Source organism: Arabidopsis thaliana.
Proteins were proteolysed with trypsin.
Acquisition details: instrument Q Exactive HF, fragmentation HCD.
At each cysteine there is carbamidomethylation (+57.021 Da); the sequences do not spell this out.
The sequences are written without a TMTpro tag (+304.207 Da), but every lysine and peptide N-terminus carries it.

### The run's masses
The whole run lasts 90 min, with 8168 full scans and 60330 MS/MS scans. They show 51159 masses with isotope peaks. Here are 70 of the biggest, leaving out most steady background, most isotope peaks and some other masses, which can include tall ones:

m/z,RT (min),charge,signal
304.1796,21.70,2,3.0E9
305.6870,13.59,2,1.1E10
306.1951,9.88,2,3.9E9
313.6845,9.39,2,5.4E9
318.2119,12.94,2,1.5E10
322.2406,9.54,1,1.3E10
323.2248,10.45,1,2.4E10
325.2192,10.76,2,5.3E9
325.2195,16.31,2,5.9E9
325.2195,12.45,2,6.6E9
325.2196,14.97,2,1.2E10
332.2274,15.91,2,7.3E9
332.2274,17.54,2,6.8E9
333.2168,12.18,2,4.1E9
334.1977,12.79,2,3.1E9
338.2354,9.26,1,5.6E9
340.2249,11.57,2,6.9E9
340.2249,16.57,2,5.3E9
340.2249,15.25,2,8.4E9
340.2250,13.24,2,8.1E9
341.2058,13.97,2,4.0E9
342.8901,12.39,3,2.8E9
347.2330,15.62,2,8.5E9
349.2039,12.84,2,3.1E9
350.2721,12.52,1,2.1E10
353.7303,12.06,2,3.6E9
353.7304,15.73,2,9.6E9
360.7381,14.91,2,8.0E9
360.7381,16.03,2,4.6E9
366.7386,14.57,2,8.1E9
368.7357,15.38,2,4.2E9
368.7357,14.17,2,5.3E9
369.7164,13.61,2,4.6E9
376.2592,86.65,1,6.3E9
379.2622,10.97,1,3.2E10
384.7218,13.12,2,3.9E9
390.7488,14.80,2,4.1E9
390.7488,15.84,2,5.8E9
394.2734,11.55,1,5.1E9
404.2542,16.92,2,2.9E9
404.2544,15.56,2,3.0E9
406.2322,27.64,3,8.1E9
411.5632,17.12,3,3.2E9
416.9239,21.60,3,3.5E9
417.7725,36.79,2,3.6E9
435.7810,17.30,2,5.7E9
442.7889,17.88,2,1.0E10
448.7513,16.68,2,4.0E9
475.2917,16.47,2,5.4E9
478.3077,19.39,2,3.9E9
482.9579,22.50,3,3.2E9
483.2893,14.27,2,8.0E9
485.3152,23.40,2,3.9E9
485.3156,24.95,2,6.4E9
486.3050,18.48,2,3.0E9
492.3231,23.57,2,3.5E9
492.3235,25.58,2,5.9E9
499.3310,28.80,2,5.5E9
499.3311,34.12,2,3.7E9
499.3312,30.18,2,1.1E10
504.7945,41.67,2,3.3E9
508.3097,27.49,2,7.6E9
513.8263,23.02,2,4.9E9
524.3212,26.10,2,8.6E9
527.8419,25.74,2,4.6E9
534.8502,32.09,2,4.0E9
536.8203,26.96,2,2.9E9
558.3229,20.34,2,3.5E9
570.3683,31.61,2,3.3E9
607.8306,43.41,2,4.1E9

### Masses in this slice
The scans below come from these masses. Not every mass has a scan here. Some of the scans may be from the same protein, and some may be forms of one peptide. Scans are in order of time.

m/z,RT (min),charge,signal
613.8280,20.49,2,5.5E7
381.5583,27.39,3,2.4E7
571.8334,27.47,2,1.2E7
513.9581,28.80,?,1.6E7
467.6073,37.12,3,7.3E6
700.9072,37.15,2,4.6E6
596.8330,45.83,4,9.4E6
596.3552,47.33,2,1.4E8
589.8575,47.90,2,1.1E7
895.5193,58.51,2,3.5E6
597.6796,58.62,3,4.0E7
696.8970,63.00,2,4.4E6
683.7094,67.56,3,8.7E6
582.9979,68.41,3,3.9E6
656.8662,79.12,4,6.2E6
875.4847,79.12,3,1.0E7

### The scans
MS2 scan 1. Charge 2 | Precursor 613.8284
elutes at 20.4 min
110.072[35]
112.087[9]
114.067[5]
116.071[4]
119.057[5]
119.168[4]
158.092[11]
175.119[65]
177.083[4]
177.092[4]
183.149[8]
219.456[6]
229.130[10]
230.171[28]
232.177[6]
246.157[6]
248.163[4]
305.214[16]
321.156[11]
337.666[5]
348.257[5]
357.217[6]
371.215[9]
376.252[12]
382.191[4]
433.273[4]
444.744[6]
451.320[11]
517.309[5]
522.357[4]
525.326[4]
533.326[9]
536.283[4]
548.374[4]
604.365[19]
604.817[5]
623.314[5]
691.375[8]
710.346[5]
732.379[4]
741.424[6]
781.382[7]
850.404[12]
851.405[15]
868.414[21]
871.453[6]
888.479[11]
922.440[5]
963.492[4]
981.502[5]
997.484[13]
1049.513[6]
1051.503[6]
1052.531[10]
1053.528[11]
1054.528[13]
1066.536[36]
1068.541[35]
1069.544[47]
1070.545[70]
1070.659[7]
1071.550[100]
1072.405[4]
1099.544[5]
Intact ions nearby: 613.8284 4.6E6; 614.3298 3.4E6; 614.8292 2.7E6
Possible identities:
#1 ACSSASIAR: confident
Source protein: 26S proteasome non-ATPase regulatory subunit 3 homolog A (RPN3A, Q9LNU4)
Labelled peaks:
110.072[35] (unknown)
112.087[9] (R-17 immonium)
114.067[5] (unknown)
116.071[4] (unknown)
119.057[5] (unknown)
119.168[4] (unknown)
158.092[11] (y1-17)
175.119[65] (y1)
177.083[4] (unknown)
177.092[4] (unknown)
183.149[8] (unknown)
219.456[6] (unknown)
229.130[10] (y2-17)
230.171[28] (unknown)
232.177[6] (unknown)
246.157[6] (y2)
248.163[4] (unknown)
305.214[16] (whole tag)
321.156[11] (unknown)
337.666[5] (unknown)
348.257[5] (a1)
357.217[6] (unknown)
371.215[9] (unknown)
376.252[12] (b1)
382.191[4] (unknown)
433.273[4] (unknown)
444.744[6] (unknown)
451.320[11] (unknown)
517.309[5] (y5)
522.357[4] (unknown)
525.326[4] (unknown)
533.326[9] (unknown)
536.283[4] (b2)
548.374[4] (unknown)
604.365[19] (unknown)
604.817[5] (precursor-18(2+))
623.314[5] (b3)
691.375[8] (y7)
710.346[5] (b4)
732.379[4] (unknown)
741.424[6] (unknown)
781.382[7] (b5)
850.404[12] (b6-18)
851.405[15] (y8)
868.414[21] (b6)
871.453[6] (unknown)
888.479[11] (unknown)
922.440[5] (unknown)
963.492[4] (b7-18)
981.502[5] (b7)
997.484[13] (unknown)
1049.513[6] (unknown)
1051.503[6] (unknown)
1052.531[10] (b8)
1053.528[11] (b8 isotope)
1054.528[13] (b8 2nd isotope)
1066.536[36] (unknown)
1068.541[35] (unknown)
1069.544[47] (unknown)
1070.545[70] (unknown)
1070.659[7] (unknown)
1071.550[100] (unknown)
1072.405[4] (unknown)
1099.544[5] (unknown)
Likely co-fragmented peptide: VEAHPIPEHPRPR, charge 3, m/z 613.68; its peaks: y4 525.326, b2 533.326, b3 604.365, b4 741.424, y7 888.479

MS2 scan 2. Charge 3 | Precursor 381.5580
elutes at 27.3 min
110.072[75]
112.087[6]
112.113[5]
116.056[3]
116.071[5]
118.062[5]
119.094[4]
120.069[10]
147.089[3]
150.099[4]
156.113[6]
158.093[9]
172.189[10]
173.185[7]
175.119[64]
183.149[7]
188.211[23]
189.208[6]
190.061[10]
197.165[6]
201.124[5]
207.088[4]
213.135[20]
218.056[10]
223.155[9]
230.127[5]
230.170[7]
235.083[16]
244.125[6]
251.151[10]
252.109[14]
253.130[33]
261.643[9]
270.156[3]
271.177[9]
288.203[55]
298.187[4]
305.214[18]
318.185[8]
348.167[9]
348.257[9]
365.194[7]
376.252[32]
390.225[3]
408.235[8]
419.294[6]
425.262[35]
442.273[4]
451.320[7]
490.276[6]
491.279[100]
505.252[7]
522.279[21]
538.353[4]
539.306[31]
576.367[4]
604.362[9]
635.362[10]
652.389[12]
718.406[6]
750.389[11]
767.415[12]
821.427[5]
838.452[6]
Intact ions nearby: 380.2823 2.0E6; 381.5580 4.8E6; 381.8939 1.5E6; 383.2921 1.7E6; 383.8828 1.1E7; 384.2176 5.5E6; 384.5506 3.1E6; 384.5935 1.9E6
Possible identities:
#1 ADLNHLR: confident
Source protein: Ras-related protein RABA2d (RABA2D, Q9FIF9) (or a close relative)
Labelled peaks:
110.072[75] (H immonium)
112.087[6] (R-17 immonium)
112.113[5] (unknown)
116.056[3] (unknown)
116.071[5] (unknown)
118.062[5] (unknown)
119.094[4] (unknown)
120.069[10] (unknown)
147.089[3] (unknown)
150.099[4] (unknown)
156.113[6] (unknown)
158.093[9] (y1-17)
172.189[10] (unknown)
173.185[7] (unknown)
175.119[64] (y1)
183.149[7] (unknown)
188.211[23] (unknown)
189.208[6] (unknown)
190.061[10] (unknown)
197.165[6] (unknown)
201.124[5] (unknown)
207.088[4] (unknown)
213.135[20] (y3(2+))
218.056[10] (unknown)
223.155[9] (int HL-28)
230.127[5] (unknown)
230.170[7] (unknown)
235.083[16] (unknown)
244.125[6] (unknown)
251.151[10] (int HL)
252.109[14] (int NH)
253.130[33] (unknown)
261.643[9] (y4-17(2+))
270.156[3] (y4(2+))
271.177[9] (y2-17)
288.203[55] (y2)
298.187[4] (unknown)
305.214[18] (whole tag)
318.185[8] (y5-17(2+))
348.167[9] (unknown)
348.257[9] (a1)
365.194[7] (int LNH)
376.252[32] (b1)
390.225[3] (unknown)
408.235[8] (y3-17)
419.294[6] (unknown)
425.262[35] (y3)
442.273[4] (unknown)
451.320[7] (unknown)
490.276[6] (unknown)
491.279[100] (b2)
505.252[7] (unknown)
522.279[21] (y4-17)
538.353[4] (unknown)
539.306[31] (y4)
576.367[4] (a3)
604.362[9] (b3)
635.362[10] (y5-17)
652.389[12] (y5)
718.406[6] (b4)
750.389[11] (y6-17)
767.415[12] (y6)
821.427[5] (unknown)
838.452[6] (unknown)

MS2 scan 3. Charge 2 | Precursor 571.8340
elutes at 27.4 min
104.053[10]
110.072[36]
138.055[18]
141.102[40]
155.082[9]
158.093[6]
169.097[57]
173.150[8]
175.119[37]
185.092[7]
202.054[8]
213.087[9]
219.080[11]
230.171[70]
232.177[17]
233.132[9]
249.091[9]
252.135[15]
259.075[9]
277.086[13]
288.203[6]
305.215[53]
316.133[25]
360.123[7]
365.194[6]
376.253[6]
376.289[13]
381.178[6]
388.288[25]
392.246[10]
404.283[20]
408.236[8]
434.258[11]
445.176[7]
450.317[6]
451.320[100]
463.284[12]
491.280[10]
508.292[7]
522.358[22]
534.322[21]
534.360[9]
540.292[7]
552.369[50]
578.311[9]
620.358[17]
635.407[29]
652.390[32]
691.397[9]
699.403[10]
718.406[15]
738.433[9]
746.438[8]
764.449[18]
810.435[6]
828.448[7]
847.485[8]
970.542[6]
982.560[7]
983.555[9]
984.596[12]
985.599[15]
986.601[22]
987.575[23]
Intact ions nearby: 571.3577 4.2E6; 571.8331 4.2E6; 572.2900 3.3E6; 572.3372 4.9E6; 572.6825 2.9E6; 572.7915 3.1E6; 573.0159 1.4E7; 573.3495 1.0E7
Same neutral mass as scan 2, in a different charge state and at about the same time. The peaks in common include that scan's b1, b2, b4, y1, y2 and y5.
Possible identities:
#1 ADLNHLR: probable
Source protein: Ras-related protein RABA2d (RABA2D, Q9FIF9) (or a close relative)
Labelled peaks:
104.053[10] (unknown)
110.072[36] (H immonium)
138.055[18] (unknown)
141.102[40] (unknown)
155.082[9] (unknown)
158.093[6] (y1-17)
169.097[57] (unknown)
173.150[8] (unknown)
175.119[37] (y1)
185.092[7] (unknown)
202.054[8] (unknown)
213.087[9] (unknown)
219.080[11] (unknown)
230.171[70] (unknown)
232.177[17] (unknown)
233.132[9] (unknown)
249.091[9] (unknown)
252.135[15] (unknown)
259.075[9] (unknown)
277.086[13] (unknown)
288.203[6] (y2)
305.215[53] (whole tag)
316.133[25] (unknown)
360.123[7] (unknown)
365.194[6] (unknown)
376.253[6] (b1)
376.289[13] (unknown)
381.178[6] (unknown)
388.288[25] (unknown)
392.246[10] (unknown)
404.283[20] (unknown)
408.236[8] (y3-17)
434.258[11] (unknown)
445.176[7] (unknown)
450.317[6] (unknown)
451.320[100] (unknown)
463.284[12] (a2)
491.280[10] (b2)
508.292[7] (unknown)
522.358[22] (unknown)
534.322[21] (unknown)
534.360[9] (unknown)
540.292[7] (unknown)
552.369[50] (unknown)
578.311[9] (unknown)
620.358[17] (unknown)
635.407[29] (unknown)
652.390[32] (y5)
691.397[9] (unknown)
699.403[10] (unknown)
718.406[15] (b4)
738.433[9] (unknown)
746.438[8] (unknown)
764.449[18] (unknown)
810.435[6] (unknown)
828.448[7] (unknown)
847.485[8] (unknown)
970.542[6] (unknown)
982.560[7] (unknown)
983.555[9] (unknown)
984.596[12] (unknown)
985.599[15] (unknown)
986.601[22] (unknown)
987.575[23] (unknown)

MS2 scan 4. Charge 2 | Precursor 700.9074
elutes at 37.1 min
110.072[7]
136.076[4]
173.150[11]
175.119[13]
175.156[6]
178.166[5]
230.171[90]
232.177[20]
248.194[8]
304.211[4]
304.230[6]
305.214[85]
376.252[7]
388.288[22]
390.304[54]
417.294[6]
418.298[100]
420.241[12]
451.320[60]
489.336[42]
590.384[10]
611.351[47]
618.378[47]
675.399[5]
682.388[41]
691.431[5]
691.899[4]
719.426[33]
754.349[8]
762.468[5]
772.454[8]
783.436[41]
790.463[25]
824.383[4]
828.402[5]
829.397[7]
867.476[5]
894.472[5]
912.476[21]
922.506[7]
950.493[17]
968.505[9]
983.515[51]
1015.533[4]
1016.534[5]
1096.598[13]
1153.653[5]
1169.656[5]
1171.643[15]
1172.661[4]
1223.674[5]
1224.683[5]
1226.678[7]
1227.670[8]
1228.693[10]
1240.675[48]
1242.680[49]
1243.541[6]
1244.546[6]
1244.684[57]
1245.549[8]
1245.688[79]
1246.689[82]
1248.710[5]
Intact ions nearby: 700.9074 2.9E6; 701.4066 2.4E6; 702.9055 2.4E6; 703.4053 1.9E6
Possible identities:
#1 IAETACK: confident
Source protein: hypothetical protein (AT9943_LOCUS20588, A0A7G2FDU6)
Labelled peaks:
110.072[7] (unknown)
136.076[4] (unknown)
173.150[11] (unknown)
175.119[13] (unknown)
175.156[6] (unknown)
178.166[5] (unknown)
230.171[90] (unknown)
232.177[20] (unknown)
248.194[8] (unknown)
304.211[4] (unknown)
304.230[6] (unknown)
305.214[85] (whole tag)
376.252[7] (unknown)
388.288[22] (unknown)
390.304[54] (a1)
417.294[6] (unknown)
418.298[100] (b1)
420.241[12] (unknown)
451.320[60] (y1)
489.336[42] (b2)
590.384[10] (a3)
611.351[47] (y2)
618.378[47] (b3)
675.399[5] (unknown)
682.388[41] (y3)
691.431[5] (a4)
691.899[4] (precursor-18(2+))
719.426[33] (b4)
754.349[8] (unknown)
762.468[5] (a5)
772.454[8] (b5-18)
783.436[41] (y4)
790.463[25] (b5)
824.383[4] (unknown)
828.402[5] (unknown)
829.397[7] (unknown)
867.476[5] (unknown)
894.472[5] (y5-18)
912.476[21] (y5)
922.506[7] (unknown)
950.493[17] (b6)
968.505[9] (unknown)
983.515[51] (y6)
1015.533[4] (unknown)
1016.534[5] (unknown)
1096.598[13] (unknown)
1153.653[5] (unknown)
1169.656[5] (unknown)
1171.643[15] (unknown)
1172.661[4] (unknown)
1223.674[5] (unknown)
1224.683[5] (unknown)
1226.678[7] (unknown)
1227.670[8] (unknown)
1228.693[10] (unknown)
1240.675[48] (unknown)
1242.680[49] (unknown)
1243.541[6] (unknown)
1244.546[6] (unknown)
1244.684[57] (unknown)
1245.549[8] (unknown)
1245.688[79] (unknown)
1246.689[82] (unknown)
1248.710[5] (unknown)

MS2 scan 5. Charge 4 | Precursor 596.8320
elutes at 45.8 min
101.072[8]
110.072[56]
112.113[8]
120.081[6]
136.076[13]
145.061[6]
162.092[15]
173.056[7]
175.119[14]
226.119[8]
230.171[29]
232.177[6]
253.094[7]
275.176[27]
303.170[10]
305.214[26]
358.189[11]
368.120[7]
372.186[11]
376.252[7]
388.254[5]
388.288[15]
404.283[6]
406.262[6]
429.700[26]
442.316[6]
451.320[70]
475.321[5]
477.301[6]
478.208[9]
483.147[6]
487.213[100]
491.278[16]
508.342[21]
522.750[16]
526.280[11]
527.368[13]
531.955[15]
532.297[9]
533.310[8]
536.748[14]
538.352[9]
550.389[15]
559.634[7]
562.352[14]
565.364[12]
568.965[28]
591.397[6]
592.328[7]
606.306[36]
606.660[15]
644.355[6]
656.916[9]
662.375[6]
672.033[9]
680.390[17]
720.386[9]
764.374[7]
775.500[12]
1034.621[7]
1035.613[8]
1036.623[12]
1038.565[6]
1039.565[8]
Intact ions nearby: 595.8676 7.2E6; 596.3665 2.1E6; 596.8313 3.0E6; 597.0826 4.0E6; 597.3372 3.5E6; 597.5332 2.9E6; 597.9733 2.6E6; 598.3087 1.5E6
Possible identities:
#1 ADDHDDVMQGIKK: confident
Source protein: Protein SIEVE ELEMENT OCCLUSION B (SEOB, Q9SS87)
Labelled peaks:
101.072[8] (Q immonium)
110.072[56] (H immonium)
112.113[8] (unknown)
120.081[6] (unknown)
136.076[13] (unknown)
145.061[6] (unknown)
162.092[15] (unknown)
173.056[7] (unknown)
175.119[14] (unknown)
226.119[8] (unknown)
230.171[29] (unknown)
232.177[6] (unknown)
253.094[7] (int DH)
275.176[27] (unknown)
303.170[10] (unknown)
305.214[26] (whole tag)
358.189[11] (unknown)
368.120[7] (int DDH)
372.186[11] (b4(2+))
376.252[7] (b1)
388.254[5] (unknown)
388.288[15] (unknown)
404.283[6] (unknown)
406.262[6] (unknown)
429.700[26] (b5(2+))
442.316[6] (y2(2+))
451.320[70] (y1)
475.321[5] (unknown)
477.301[6] (unknown)
478.208[9] (b6-18(2+))
483.147[6] (int DDHD)
487.213[100] (b6(2+))
491.278[16] (b2)
508.342[21] (unknown)
522.750[16] (unknown)
526.280[11] (unknown)
527.368[13] (y4(2+))
531.955[15] (unknown)
532.297[9] (unknown)
533.310[8] (unknown)
536.748[14] (b7(2+))
538.352[9] (unknown)
550.389[15] (unknown)
559.634[7] (unknown)
562.352[14] (unknown)
565.364[12] (unknown)
568.965[28] (unknown)
591.397[6] (y5(2+))
592.328[7] (precursor-18(4+))
606.306[36] (b3)
606.660[15] (unknown)
644.355[6] (unknown)
656.916[9] (y6(2+))
662.375[6] (unknown)
672.033[9] (unknown)
680.390[17] (unknown)
720.386[9] (unknown)
764.374[7] (unknown)
775.500[12] (unknown)
1034.621[7] (unknown)
1035.613[8] (unknown)
1036.623[12] (unknown)
1038.565[6] (unknown)
1039.565[8] (unknown)

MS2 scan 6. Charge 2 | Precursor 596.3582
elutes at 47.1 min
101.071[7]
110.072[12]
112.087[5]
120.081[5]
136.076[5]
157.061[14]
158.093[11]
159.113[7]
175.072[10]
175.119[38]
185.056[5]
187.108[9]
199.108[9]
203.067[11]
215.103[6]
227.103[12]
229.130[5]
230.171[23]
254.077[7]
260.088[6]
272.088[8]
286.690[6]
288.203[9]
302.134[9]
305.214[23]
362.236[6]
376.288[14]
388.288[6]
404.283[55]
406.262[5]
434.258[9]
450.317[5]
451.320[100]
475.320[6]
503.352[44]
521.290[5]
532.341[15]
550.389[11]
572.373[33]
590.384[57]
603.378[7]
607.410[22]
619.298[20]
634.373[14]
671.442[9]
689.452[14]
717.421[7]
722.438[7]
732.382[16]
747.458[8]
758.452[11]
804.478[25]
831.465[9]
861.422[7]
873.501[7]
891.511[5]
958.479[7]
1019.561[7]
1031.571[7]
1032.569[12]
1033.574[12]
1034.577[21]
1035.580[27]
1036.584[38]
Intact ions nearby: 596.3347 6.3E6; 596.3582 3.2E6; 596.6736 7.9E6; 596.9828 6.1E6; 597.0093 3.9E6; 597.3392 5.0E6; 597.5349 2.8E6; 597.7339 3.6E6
Possible identities:
#1 ESLLQAAR: probable
Source protein: 26S proteasome non-ATPase regulatory subunit 3 homolog A (RPN3A, Q9LNU4) (or a close relative)
Labelled peaks:
101.071[7] (Q immonium)
110.072[12] (unknown)
112.087[5] (R-17 immonium)
120.081[5] (unknown)
136.076[5] (unknown)
157.061[14] (unknown)
158.093[11] (y1-17)
159.113[7] (unknown)
175.072[10] (unknown)
175.119[38] (y1)
185.056[5] (unknown)
187.108[9] (unknown)
199.108[9] (unknown)
203.067[11] (unknown)
215.103[6] (unknown)
227.103[12] (unknown)
229.130[5] (y2-17)
230.171[23] (unknown)
254.077[7] (unknown)
260.088[6] (unknown)
272.088[8] (unknown)
286.690[6] (unknown)
288.203[9] (unknown)
302.134[9] (unknown)
305.214[23] (whole tag)
362.236[6] (unknown)
376.288[14] (unknown)
388.288[6] (unknown)
404.283[55] (unknown)
406.262[5] (a1)
434.258[9] (b1)
450.317[5] (unknown)
451.320[100] (unknown)
475.320[6] (unknown)
503.352[44] (unknown)
521.290[5] (b2)
532.341[15] (unknown)
550.389[11] (unknown)
572.373[33] (unknown)
590.384[57] (unknown)
603.378[7] (unknown)
607.410[22] (unknown)
619.298[20] (unknown)
634.373[14] (b3)
671.442[9] (unknown)
689.452[14] (unknown)
717.421[7] (unknown)
722.438[7] (unknown)
732.382[16] (unknown)
747.458[8] (b4)
758.452[11] (y7)
804.478[25] (unknown)
831.465[9] (unknown)
861.422[7] (unknown)
873.501[7] (unknown)
891.511[5] (unknown)
958.479[7] (unknown)
1019.561[7] (unknown)
1031.571[7] (unknown)
1032.569[12] (unknown)
1033.574[12] (unknown)
1034.577[21] (unknown)
1035.580[27] (unknown)
1036.584[38] (unknown)
Likely co-fragmented peptide: VVSVDSSSDGVK, charge 3, m/z 596.34; its peaks: y1 451.320, b2 503.352, y2 550.389, b3 590.384, y3 607.410, b4 689.452, y4 722.438, b5 804.478, b6 891.511

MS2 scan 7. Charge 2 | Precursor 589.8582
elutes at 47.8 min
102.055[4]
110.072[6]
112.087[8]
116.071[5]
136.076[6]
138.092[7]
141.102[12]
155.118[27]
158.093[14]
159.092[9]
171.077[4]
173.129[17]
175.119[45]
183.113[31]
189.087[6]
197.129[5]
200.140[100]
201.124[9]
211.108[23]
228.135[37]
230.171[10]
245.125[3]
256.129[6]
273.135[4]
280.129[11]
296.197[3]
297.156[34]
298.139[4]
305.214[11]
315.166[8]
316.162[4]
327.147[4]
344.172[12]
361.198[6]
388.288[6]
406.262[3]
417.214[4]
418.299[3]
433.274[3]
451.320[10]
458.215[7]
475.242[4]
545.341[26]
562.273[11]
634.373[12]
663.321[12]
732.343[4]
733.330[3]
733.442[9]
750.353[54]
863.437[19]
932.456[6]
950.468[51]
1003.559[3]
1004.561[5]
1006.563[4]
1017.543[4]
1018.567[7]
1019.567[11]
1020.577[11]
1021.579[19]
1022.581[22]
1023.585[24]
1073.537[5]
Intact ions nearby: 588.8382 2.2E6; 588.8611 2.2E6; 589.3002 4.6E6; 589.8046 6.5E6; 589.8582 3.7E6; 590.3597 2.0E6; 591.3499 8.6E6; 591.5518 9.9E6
Possible identities:
#1 TIDVIASR: probable
Source protein: 26S proteasome non-ATPase regulatory subunit 3 homolog A (RPN3A, Q9LNU4)
Labelled peaks:
102.055[4] (unknown)
110.072[6] (unknown)
112.087[8] (R-17 immonium)
116.071[5] (unknown)
136.076[6] (unknown)
138.092[7] (unknown)
141.102[12] (unknown)
155.118[27] (unknown)
158.093[14] (y1-17)
159.092[9] (unknown)
171.077[4] (unknown)
173.129[17] (unknown)
175.119[45] (y1)
183.113[31] (unknown)
189.087[6] (unknown)
197.129[5] (unknown)
200.140[100] (unknown)
201.124[9] (unknown)
211.108[23] (unknown)
228.135[37] (unknown)
230.171[10] (unknown)
245.125[3] (y2-17)
256.129[6] (unknown)
273.135[4] (unknown)
280.129[11] (unknown)
296.197[3] (unknown)
297.156[34] (unknown)
298.139[4] (unknown)
305.214[11] (whole tag)
315.166[8] (unknown)
316.162[4] (y3-17)
327.147[4] (unknown)
344.172[12] (unknown)
361.198[6] (unknown)
388.288[6] (unknown)
406.262[3] (b1)
417.214[4] (unknown)
418.299[3] (unknown)
433.274[3] (unknown)
451.320[10] (unknown)
458.215[7] (unknown)
475.242[4] (unknown)
545.341[26] (y5)
562.273[11] (unknown)
634.373[12] (b3)
663.321[12] (unknown)
732.343[4] (unknown)
733.330[3] (unknown)
733.442[9] (b4)
750.353[54] (unknown)
863.437[19] (unknown)
932.456[6] (unknown)
950.468[51] (unknown)
1003.559[3] (unknown)
1004.561[5] (unknown)
1006.563[4] (unknown)
1017.543[4] (unknown)
1018.567[7] (unknown)
1019.567[11] (unknown)
1020.577[11] (unknown)
1021.579[19] (unknown)
1022.581[22] (unknown)
1023.585[24] (unknown)
1073.537[5] (unknown)

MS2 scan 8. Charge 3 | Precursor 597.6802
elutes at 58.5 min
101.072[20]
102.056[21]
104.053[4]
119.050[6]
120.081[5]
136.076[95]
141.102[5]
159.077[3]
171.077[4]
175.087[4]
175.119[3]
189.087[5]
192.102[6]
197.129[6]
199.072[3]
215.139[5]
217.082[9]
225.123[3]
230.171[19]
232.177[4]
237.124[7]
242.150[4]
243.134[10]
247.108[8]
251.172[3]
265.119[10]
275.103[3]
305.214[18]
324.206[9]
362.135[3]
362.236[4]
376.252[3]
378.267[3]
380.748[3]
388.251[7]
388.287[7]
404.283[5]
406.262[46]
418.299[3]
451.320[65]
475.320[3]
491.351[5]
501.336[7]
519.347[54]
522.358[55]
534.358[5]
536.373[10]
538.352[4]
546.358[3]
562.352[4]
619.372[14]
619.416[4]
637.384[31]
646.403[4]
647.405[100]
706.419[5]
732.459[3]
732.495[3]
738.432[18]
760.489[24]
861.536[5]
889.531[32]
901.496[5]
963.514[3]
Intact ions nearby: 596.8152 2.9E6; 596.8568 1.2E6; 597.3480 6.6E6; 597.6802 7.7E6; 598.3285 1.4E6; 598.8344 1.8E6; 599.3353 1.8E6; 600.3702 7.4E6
Possible identities:
#1 TIQLEYTDAK at M+1: confident
Source protein: 26S proteasome non-ATPase regulatory subunit 3 homolog A (RPN3A, Q9LNU4) (or a close relative)
Labelled peaks:
101.072[20] (Q immonium)
102.056[21] (E immonium)
104.053[4] (unknown)
119.050[6] (unknown)
120.081[5] (unknown)
136.076[95] (Y immonium)
141.102[5] (unknown)
159.077[3] (unknown)
171.077[4] (unknown)
175.087[4] (unknown)
175.119[3] (unknown)
189.087[5] (int TD-28)
192.102[6] (unknown)
197.129[6] (unknown)
199.072[3] (int TD-18)
215.139[5] (int LE-28)
217.082[9] (int TD)
225.123[3] (int LE-18)
230.171[19] (unknown)
232.177[4] (unknown)
237.124[7] (int YT-28)
242.150[4] (int IQ)
243.134[10] (int LE)
247.108[8] (int YT-18)
251.172[3] (unknown)
265.119[10] (int YT)
275.103[3] (unknown)
305.214[18] (whole tag)
324.206[9] (unknown)
362.135[3] (unknown)
362.236[4] (unknown)
376.252[3] (unknown)
378.267[3] (a1)
380.748[3] (unknown)
388.251[7] (unknown)
388.287[7] (unknown)
404.283[5] (unknown)
406.262[46] (b1)
418.299[3] (unknown)
451.320[65] (y1)
475.320[3] (unknown)
491.351[5] (a2)
501.336[7] (b2-18)
519.347[54] (b2)
522.358[55] (y2)
534.358[5] (unknown)
536.373[10] (unknown)
538.352[4] (unknown)
546.358[3] (unknown)
562.352[4] (unknown)
619.372[14] (y3-18)
619.416[4] (a3)
637.384[31] (y3)
646.403[4] (unknown)
647.405[100] (b3)
706.419[5] (unknown)
732.459[3] (unknown)
732.495[3] (a4)
738.432[18] (y4)
760.489[24] (b4)
861.536[5] (a5)
889.531[32] (b5)
901.496[5] (y5)
963.514[3] (unknown)

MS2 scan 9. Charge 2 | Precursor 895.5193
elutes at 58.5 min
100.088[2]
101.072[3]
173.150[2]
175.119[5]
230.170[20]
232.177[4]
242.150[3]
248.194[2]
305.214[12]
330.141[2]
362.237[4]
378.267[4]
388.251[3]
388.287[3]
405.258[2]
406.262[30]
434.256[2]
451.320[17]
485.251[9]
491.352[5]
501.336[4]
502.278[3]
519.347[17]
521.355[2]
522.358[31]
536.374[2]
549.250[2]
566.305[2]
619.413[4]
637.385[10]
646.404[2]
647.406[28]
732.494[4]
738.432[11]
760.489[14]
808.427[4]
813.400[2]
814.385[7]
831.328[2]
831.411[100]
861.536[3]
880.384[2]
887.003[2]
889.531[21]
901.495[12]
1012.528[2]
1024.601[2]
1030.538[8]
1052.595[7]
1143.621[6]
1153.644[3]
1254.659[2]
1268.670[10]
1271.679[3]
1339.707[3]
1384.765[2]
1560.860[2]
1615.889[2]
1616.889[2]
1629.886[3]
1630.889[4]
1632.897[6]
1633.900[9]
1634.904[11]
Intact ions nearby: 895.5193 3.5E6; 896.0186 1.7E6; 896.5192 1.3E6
Possible identities:
#1 TIQLEYTDAK: probable
Source protein: 26S proteasome non-ATPase regulatory subunit 3 homolog A (RPN3A, Q9LNU4) (or a close relative)
Labelled peaks:
100.088[2] (unknown)
101.072[3] (Q immonium)
173.150[2] (unknown)
175.119[5] (unknown)
230.170[20] (unknown)
232.177[4] (unknown)
242.150[3] (int IQ)
248.194[2] (unknown)
305.214[12] (whole tag)
330.141[2] (unknown)
362.237[4] (unknown)
378.267[4] (a1)
388.251[3] (unknown)
388.287[3] (unknown)
405.258[2] (unknown)
406.262[30] (b1)
434.256[2] (unknown)
451.320[17] (y1)
485.251[9] (unknown)
491.352[5] (a2)
501.336[4] (b2-18)
502.278[3] (unknown)
519.347[17] (b2)
521.355[2] (unknown)
522.358[31] (y2)
536.374[2] (unknown)
549.250[2] (unknown)
566.305[2] (unknown)
619.413[4] (a3)
637.385[10] (y3)
646.404[2] (unknown)
647.406[28] (b3)
732.494[4] (a4)
738.432[11] (y4)
760.489[14] (b4)
808.427[4] (unknown)
813.400[2] (unknown)
814.385[7] (unknown)
831.328[2] (unknown)
831.411[100] (unknown)
861.536[3] (a5)
880.384[2] (unknown)
887.003[2] (precursor-17(2+))
889.531[21] (b5)
901.495[12] (y5)
1012.528[2] (y6-18)
1024.601[2] (a6)
1030.538[8] (y6)
1052.595[7] (b6)
1143.621[6] (y7)
1153.644[3] (b7)
1254.659[2] (y8-17)
1268.670[10] (b8)
1271.679[3] (y8)
1339.707[3] (b9)
1384.765[2] (y9)
1560.860[2] (unknown)
1615.889[2] (unknown)
1616.889[2] (unknown)
1629.886[3] (unknown)
1630.889[4] (unknown)
1632.897[6] (unknown)
1633.900[9] (unknown)
1634.904[11] (unknown)

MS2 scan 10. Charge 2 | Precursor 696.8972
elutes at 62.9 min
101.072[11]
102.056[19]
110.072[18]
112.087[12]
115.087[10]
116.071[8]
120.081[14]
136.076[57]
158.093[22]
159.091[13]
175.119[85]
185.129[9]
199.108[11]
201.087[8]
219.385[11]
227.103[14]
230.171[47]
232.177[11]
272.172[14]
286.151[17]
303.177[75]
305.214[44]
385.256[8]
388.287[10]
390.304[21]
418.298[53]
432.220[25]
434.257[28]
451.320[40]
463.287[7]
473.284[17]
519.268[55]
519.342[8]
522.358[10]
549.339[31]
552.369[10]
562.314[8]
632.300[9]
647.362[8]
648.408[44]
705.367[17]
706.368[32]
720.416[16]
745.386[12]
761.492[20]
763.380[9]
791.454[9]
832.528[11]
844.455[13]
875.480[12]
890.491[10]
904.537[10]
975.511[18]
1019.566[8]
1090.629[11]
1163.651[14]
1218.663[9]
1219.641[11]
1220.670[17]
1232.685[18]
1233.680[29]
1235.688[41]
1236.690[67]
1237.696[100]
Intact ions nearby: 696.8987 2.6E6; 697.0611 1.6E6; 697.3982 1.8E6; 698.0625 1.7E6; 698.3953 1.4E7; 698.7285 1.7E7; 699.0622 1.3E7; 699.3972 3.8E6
Possible identities:
#1 LMVIAEEQR: confident
Source protein: hypothetical protein (AT9943_LOCUS20588, A0A7G2FDU6)
Labelled peaks:
101.072[11] (Q immonium)
102.056[19] (E immonium)
110.072[18] (unknown)
112.087[12] (R-17 immonium)
115.087[10] (unknown)
116.071[8] (unknown)
120.081[14] (unknown)
136.076[57] (unknown)
158.093[22] (y1-17)
159.091[13] (unknown)
175.119[85] (y1)
185.129[9] (unknown)
199.108[11] (unknown)
201.087[8] (unknown)
219.385[11] (unknown)
227.103[14] (unknown)
230.171[47] (unknown)
232.177[11] (unknown)
272.172[14] (unknown)
286.151[17] (y2-17)
303.177[75] (y2)
305.214[44] (whole tag)
385.256[8] (unknown)
388.287[10] (unknown)
390.304[21] (a1)
418.298[53] (b1)
432.220[25] (y3)
434.257[28] (unknown)
451.320[40] (unknown)
463.287[7] (unknown)
473.284[17] (unknown)
519.268[55] (unknown)
519.342[8] (unknown)
522.358[10] (unknown)
549.339[31] (b2)
552.369[10] (unknown)
562.314[8] (unknown)
632.300[9] (y5)
647.362[8] (unknown)
648.408[44] (b3)
705.367[17] (unknown)
706.368[32] (unknown)
720.416[16] (unknown)
745.386[12] (y6)
761.492[20] (b4)
763.380[9] (unknown)
791.454[9] (unknown)
832.528[11] (b5)
844.455[13] (y7)
875.480[12] (unknown)
890.491[10] (unknown)
904.537[10] (unknown)
975.511[18] (unknown)
1019.566[8] (unknown)
1090.629[11] (unknown)
1163.651[14] (unknown)
1218.663[9] (b8)
1219.641[11] (unknown)
1220.670[17] (unknown)
1232.685[18] (unknown)
1233.680[29] (unknown)
1235.688[41] (unknown)
1236.690[67] (unknown)
1237.696[100] (unknown)

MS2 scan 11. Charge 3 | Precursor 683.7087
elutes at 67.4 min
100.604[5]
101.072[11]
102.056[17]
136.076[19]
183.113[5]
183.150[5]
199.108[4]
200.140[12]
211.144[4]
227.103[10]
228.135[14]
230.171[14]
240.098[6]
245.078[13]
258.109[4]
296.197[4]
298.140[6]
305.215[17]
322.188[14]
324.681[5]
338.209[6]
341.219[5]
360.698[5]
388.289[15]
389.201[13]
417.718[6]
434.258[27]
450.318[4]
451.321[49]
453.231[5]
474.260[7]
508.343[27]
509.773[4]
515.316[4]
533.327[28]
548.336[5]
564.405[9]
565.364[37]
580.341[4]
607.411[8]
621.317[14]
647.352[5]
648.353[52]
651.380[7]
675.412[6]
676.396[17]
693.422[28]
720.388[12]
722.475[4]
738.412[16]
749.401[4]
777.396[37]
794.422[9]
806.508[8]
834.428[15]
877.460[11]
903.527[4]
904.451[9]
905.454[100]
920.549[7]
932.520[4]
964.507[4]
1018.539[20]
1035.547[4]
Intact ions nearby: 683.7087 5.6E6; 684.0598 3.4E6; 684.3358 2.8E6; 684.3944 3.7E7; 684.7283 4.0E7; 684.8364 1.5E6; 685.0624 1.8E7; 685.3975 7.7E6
Possible identities:
#1 DSNVNLEMAYVGK at M+1: probable
Source protein: Protein SIEVE ELEMENT OCCLUSION B (SEOB, Q9SS87)
Labelled peaks:
100.604[5] (unknown)
101.072[11] (unknown)
102.056[17] (E immonium)
136.076[19] (Y immonium)
183.113[5] (unknown)
183.150[5] (unknown)
199.108[4] (unknown)
200.140[12] (unknown)
211.144[4] (unknown)
227.103[10] (unknown)
228.135[14] (unknown)
230.171[14] (unknown)
240.098[6] (unknown)
245.078[13] (unknown)
258.109[4] (unknown)
296.197[4] (unknown)
298.140[6] (unknown)
305.215[17] (whole tag)
322.188[14] (unknown)
324.681[5] (unknown)
338.209[6] (unknown)
341.219[5] (unknown)
360.698[5] (unknown)
388.289[15] (unknown)
389.201[13] (unknown)
417.718[6] (unknown)
434.258[27] (unknown)
450.318[4] (unknown)
451.321[49] (y1)
453.231[5] (unknown)
474.260[7] (unknown)
508.343[27] (y2)
509.773[4] (unknown)
515.316[4] (unknown)
533.327[28] (unknown)
548.336[5] (unknown)
564.405[9] (unknown)
565.364[37] (unknown)
580.341[4] (unknown)
607.411[8] (y3)
621.317[14] (b3)
647.352[5] (unknown)
648.353[52] (unknown)
651.380[7] (unknown)
675.412[6] (unknown)
676.396[17] (unknown)
693.422[28] (unknown)
720.388[12] (b4)
722.475[4] (unknown)
738.412[16] (unknown)
749.401[4] (unknown)
777.396[37] (unknown)
794.422[9] (unknown)
806.508[8] (unknown)
834.428[15] (b5)
877.460[11] (unknown)
903.527[4] (unknown)
904.451[9] (unknown)
905.454[100] (unknown)
920.549[7] (unknown)
932.520[4] (unknown)
964.507[4] (unknown)
1018.539[20] (unknown)
1035.547[4] (unknown)
Likely co-fragmented peptide: FQASPEAYESAIK, charge 3, m/z 683.71; its peaks: y2 564.405, b2 580.341, b3 651.380, y4 722.475, b4 738.412, b6 964.507, b7 1035.547

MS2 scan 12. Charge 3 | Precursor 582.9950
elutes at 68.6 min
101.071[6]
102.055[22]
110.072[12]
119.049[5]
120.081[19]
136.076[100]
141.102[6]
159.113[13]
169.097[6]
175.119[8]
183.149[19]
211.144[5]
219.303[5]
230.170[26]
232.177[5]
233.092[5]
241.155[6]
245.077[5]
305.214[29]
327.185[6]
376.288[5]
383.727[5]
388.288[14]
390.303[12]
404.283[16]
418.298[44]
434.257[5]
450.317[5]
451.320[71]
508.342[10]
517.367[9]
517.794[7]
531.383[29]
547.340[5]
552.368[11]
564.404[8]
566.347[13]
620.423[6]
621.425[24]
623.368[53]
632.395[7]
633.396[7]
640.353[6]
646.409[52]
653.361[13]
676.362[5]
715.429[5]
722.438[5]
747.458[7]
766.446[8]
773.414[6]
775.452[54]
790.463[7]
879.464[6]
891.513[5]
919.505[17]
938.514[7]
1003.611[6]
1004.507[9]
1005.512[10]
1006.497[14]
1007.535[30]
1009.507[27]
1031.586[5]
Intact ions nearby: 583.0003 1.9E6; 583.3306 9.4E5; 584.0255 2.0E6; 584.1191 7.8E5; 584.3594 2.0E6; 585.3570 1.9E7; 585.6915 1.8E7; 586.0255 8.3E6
Possible identities:
#1 ILDEYSVGDK: confident
Source protein: Protease Do-like 8, chloroplastic (DEGP8, Q9LU10)
Labelled peaks:
101.071[6] (unknown)
102.055[22] (E immonium)
110.072[12] (unknown)
119.049[5] (unknown)
120.081[19] (unknown)
136.076[100] (Y immonium)
141.102[6] (unknown)
159.113[13] (unknown)
169.097[6] (unknown)
175.119[8] (unknown)
183.149[19] (unknown)
211.144[5] (unknown)
219.303[5] (unknown)
230.170[26] (unknown)
232.177[5] (unknown)
233.092[5] (unknown)
241.155[6] (unknown)
245.077[5] (int DE)
305.214[29] (whole tag)
327.185[6] (unknown)
376.288[5] (unknown)
383.727[5] (unknown)
388.288[14] (unknown)
390.303[12] (a1)
404.283[16] (unknown)
418.298[44] (b1)
434.257[5] (unknown)
450.317[5] (unknown)
451.320[71] (y1)
508.342[10] (unknown)
517.367[9] (unknown)
517.794[7] (unknown)
531.383[29] (b2)
547.340[5] (unknown)
552.368[11] (unknown)
564.404[8] (unknown)
566.347[13] (y2)
620.423[6] (unknown)
621.425[24] (unknown)
623.368[53] (y3)
632.395[7] (unknown)
633.396[7] (unknown)
640.353[6] (unknown)
646.409[52] (b3)
653.361[13] (unknown)
676.362[5] (unknown)
715.429[5] (unknown)
722.438[5] (y4)
747.458[7] (a4)
766.446[8] (unknown)
773.414[6] (unknown)
775.452[54] (b4)
790.463[7] (unknown)
879.464[6] (unknown)
891.513[5] (unknown)
919.505[17] (unknown)
938.514[7] (b5)
1003.611[6] (unknown)
1004.507[9] (unknown)
1005.512[10] (unknown)
1006.497[14] (unknown)
1007.535[30] (b6-18)
1009.507[27] (unknown)
1031.586[5] (unknown)

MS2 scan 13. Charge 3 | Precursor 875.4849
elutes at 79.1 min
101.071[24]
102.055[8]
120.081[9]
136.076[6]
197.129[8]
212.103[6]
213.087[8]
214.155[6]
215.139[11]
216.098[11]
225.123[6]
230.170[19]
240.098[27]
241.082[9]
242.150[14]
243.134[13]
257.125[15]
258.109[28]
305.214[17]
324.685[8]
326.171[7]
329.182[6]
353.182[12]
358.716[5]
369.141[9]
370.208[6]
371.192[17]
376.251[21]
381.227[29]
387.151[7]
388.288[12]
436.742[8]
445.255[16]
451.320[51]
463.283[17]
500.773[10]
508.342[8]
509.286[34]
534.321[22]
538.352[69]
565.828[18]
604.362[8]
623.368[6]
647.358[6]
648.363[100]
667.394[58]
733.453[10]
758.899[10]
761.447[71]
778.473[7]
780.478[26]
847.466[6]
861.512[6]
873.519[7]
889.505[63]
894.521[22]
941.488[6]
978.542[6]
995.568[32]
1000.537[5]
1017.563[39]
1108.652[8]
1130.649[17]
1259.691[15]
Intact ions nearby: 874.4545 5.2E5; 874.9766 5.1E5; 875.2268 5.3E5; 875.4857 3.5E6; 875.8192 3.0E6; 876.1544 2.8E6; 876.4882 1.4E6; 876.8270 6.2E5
Possible identities:
#1 ASANLQQLEQEITNLESK: confident
Source protein: hypothetical protein (AT9943_LOCUS20588, A0A7G2FDU6)
Labelled peaks:
101.071[24] (Q immonium)
102.055[8] (E immonium)
120.081[9] (unknown)
136.076[6] (unknown)
197.129[8] (int IT-18)
212.103[6] (unknown)
213.087[8] (unknown)
214.155[6] (int LQ-28)
215.139[11] (int IT)
216.098[11] (int TN)
225.123[6] (int LE-18)
230.170[19] (unknown)
240.098[27] (int EQ-18)
241.082[9] (unknown)
242.150[14] (int LQ)
243.134[13] (int LE)
257.125[15] (int QQ)
258.109[28] (int EQ)
305.214[17] (whole tag)
324.685[8] (unknown)
326.171[7] (unknown)
329.182[6] (int ITN)
353.182[12] (int QLE-18)
358.716[5] (unknown)
369.141[9] (int EQE-18)
370.208[6] (int LQQ)
371.192[17] (int QLE)
376.251[21] (b1)
381.227[29] (unknown)
387.151[7] (int EQE)
388.288[12] (unknown)
436.742[8] (unknown)
445.255[16] (unknown)
451.320[51] (y1)
463.283[17] (b2)
500.773[10] (unknown)
508.342[8] (unknown)
509.286[34] (unknown)
534.321[22] (b3)
538.352[69] (y2)
565.828[18] (unknown)
604.362[8] (unknown)
623.368[6] (unknown)
647.358[6] (unknown)
648.363[100] (b4)
667.394[58] (y3)
733.453[10] (a5)
758.899[10] (unknown)
761.447[71] (b5)
778.473[7] (unknown)
780.478[26] (y4)
847.466[6] (unknown)
861.512[6] (a6)
873.519[7] (unknown)
889.505[63] (b6)
894.521[22] (y5)
941.488[6] (unknown)
978.542[6] (y6-17)
995.568[32] (y6)
1000.537[5] (b7-17)
1017.563[39] (b7)
1108.652[8] (y7)
1130.649[17] (b8)
1259.691[15] (b9)

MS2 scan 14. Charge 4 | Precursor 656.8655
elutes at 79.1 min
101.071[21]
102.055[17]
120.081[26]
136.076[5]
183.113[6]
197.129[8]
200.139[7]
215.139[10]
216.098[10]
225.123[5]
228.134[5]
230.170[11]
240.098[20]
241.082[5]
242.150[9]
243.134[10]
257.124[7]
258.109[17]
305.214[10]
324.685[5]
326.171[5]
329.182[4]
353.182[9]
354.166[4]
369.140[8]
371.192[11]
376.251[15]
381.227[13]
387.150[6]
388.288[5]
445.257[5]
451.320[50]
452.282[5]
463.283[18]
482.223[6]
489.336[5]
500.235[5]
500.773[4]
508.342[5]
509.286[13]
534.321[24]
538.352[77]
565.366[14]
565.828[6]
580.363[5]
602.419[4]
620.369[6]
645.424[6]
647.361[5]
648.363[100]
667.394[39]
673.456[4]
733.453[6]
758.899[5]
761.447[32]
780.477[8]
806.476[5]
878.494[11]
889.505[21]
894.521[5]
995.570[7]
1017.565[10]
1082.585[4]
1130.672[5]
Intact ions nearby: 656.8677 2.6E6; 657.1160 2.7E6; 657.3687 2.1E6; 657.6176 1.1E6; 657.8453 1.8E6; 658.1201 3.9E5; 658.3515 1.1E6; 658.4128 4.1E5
Same neutral mass as scan 13, at another charge and at about the same time. Shared peaks include scan 13's b6, b7, y1, y2, y3, y4, y5 and y6.
Possible identities:
#1 ASANLQQLEQEITNLESK: confident
Source protein: hypothetical protein (AT9943_LOCUS20588, A0A7G2FDU6)
Labelled peaks:
101.071[21] (Q immonium)
102.055[17] (E immonium)
120.081[26] (unknown)
136.076[5] (unknown)
183.113[6] (unknown)
197.129[8] (int IT-18)
200.139[7] (int NL-28)
215.139[10] (int IT)
216.098[10] (int TN)
225.123[5] (int LE-18)
228.134[5] (int NL)
230.170[11] (unknown)
240.098[20] (int EQ-18)
241.082[5] (unknown)
242.150[9] (int LQ)
243.134[10] (int LE)
257.124[7] (int QQ)
258.109[17] (int EQ)
305.214[10] (whole tag)
324.685[5] (unknown)
326.171[5] (unknown)
329.182[4] (int ITN)
353.182[9] (int QLE-18)
354.166[4] (unknown)
369.140[8] (int EQE-18)
371.192[11] (int QLE)
376.251[15] (b1)
381.227[13] (unknown)
387.150[6] (int EQE)
388.288[5] (unknown)
445.257[5] (unknown)
451.320[50] (y1)
452.282[5] (unknown)
463.283[18] (b2)
482.223[6] (unknown)
489.336[5] (unknown)
500.235[5] (int LEQE)
500.773[4] (unknown)
508.342[5] (unknown)
509.286[13] (unknown)
534.321[24] (b3)
538.352[77] (y2)
565.366[14] (unknown)
565.828[6] (unknown)
580.363[5] (unknown)
602.419[4] (unknown)
620.369[6] (a4)
645.424[6] (unknown)
647.361[5] (unknown)
648.363[100] (b4)
667.394[39] (y3)
673.456[4] (unknown)
733.453[6] (a5)
758.899[5] (unknown)
761.447[32] (b5)
780.477[8] (y4)
806.476[5] (unknown)
878.494[11] (unknown)
889.505[21] (b6)
894.521[5] (y5)
995.570[7] (y6)
1017.565[10] (b7)
1082.585[4] (unknown)
1130.672[5] (unknown)

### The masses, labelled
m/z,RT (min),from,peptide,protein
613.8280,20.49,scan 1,ACSSASIAR,RPN3A
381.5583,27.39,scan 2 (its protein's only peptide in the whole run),ADLNHLR,RABA2D (or a close relative) (rests on one peptide)
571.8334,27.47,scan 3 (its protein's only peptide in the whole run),ADLNHLR,RABA2D (or a close relative) (rests on one peptide)
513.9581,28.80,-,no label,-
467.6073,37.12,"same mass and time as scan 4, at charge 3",IAETACK,hypothetical protein (A0A7G2FDU6)
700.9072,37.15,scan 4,IAETACK,hypothetical protein (A0A7G2FDU6)
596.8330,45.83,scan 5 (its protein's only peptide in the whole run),ADDHDDVMQGIKK,SEOB (rests on one peptide)
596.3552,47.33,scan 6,ESLLQAAR,RPN3A (or a close relative)
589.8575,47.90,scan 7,TIDVIASR,RPN3A
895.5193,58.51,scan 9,TIQLEYTDAK,RPN3A (or a close relative)
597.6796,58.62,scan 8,TIQLEYTDAK at M+1,RPN3A (or a close relative)
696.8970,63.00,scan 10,LMVIAEEQR,hypothetical protein (A0A7G2FDU6)
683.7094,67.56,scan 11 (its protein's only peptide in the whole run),DSNVNLEMAYVGK at M+1,SEOB (rests on one peptide)
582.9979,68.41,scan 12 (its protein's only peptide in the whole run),ILDEYSVGDK,DEGP8 (rests on one peptide)
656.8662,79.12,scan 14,ASANLQQLEQEITNLESK,hypothetical protein (A0A7G2FDU6)
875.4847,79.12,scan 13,ASANLQQLEQEITNLESK,hypothetical protein (A0A7G2FDU6)

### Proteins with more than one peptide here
- Scans 1, 6, 7, 8 and 9: 4 peptides of 26S proteasome non-ATPase regulatory subunit 3 homolog A (RPN3A, Q9LNU4). These scans cover residues 140-148, 156-163 and 251-268 of its 488 residues. 2 of the peptides could also come from a close relative.
- Scans 4, 10, 13 and 14: 3 peptides of hypothetical protein (AT9943_LOCUS20588, A0A7G2FDU6). These scans cover residues 100-117, 361-369 and 652-658 of its 843 residues.
- Scans 5 and 11: 2 peptides of Protein SIEVE ELEMENT OCCLUSION B (SEOB, Q9SS87). These scans cover residues 549-561 and 612-624 of its 740 residues.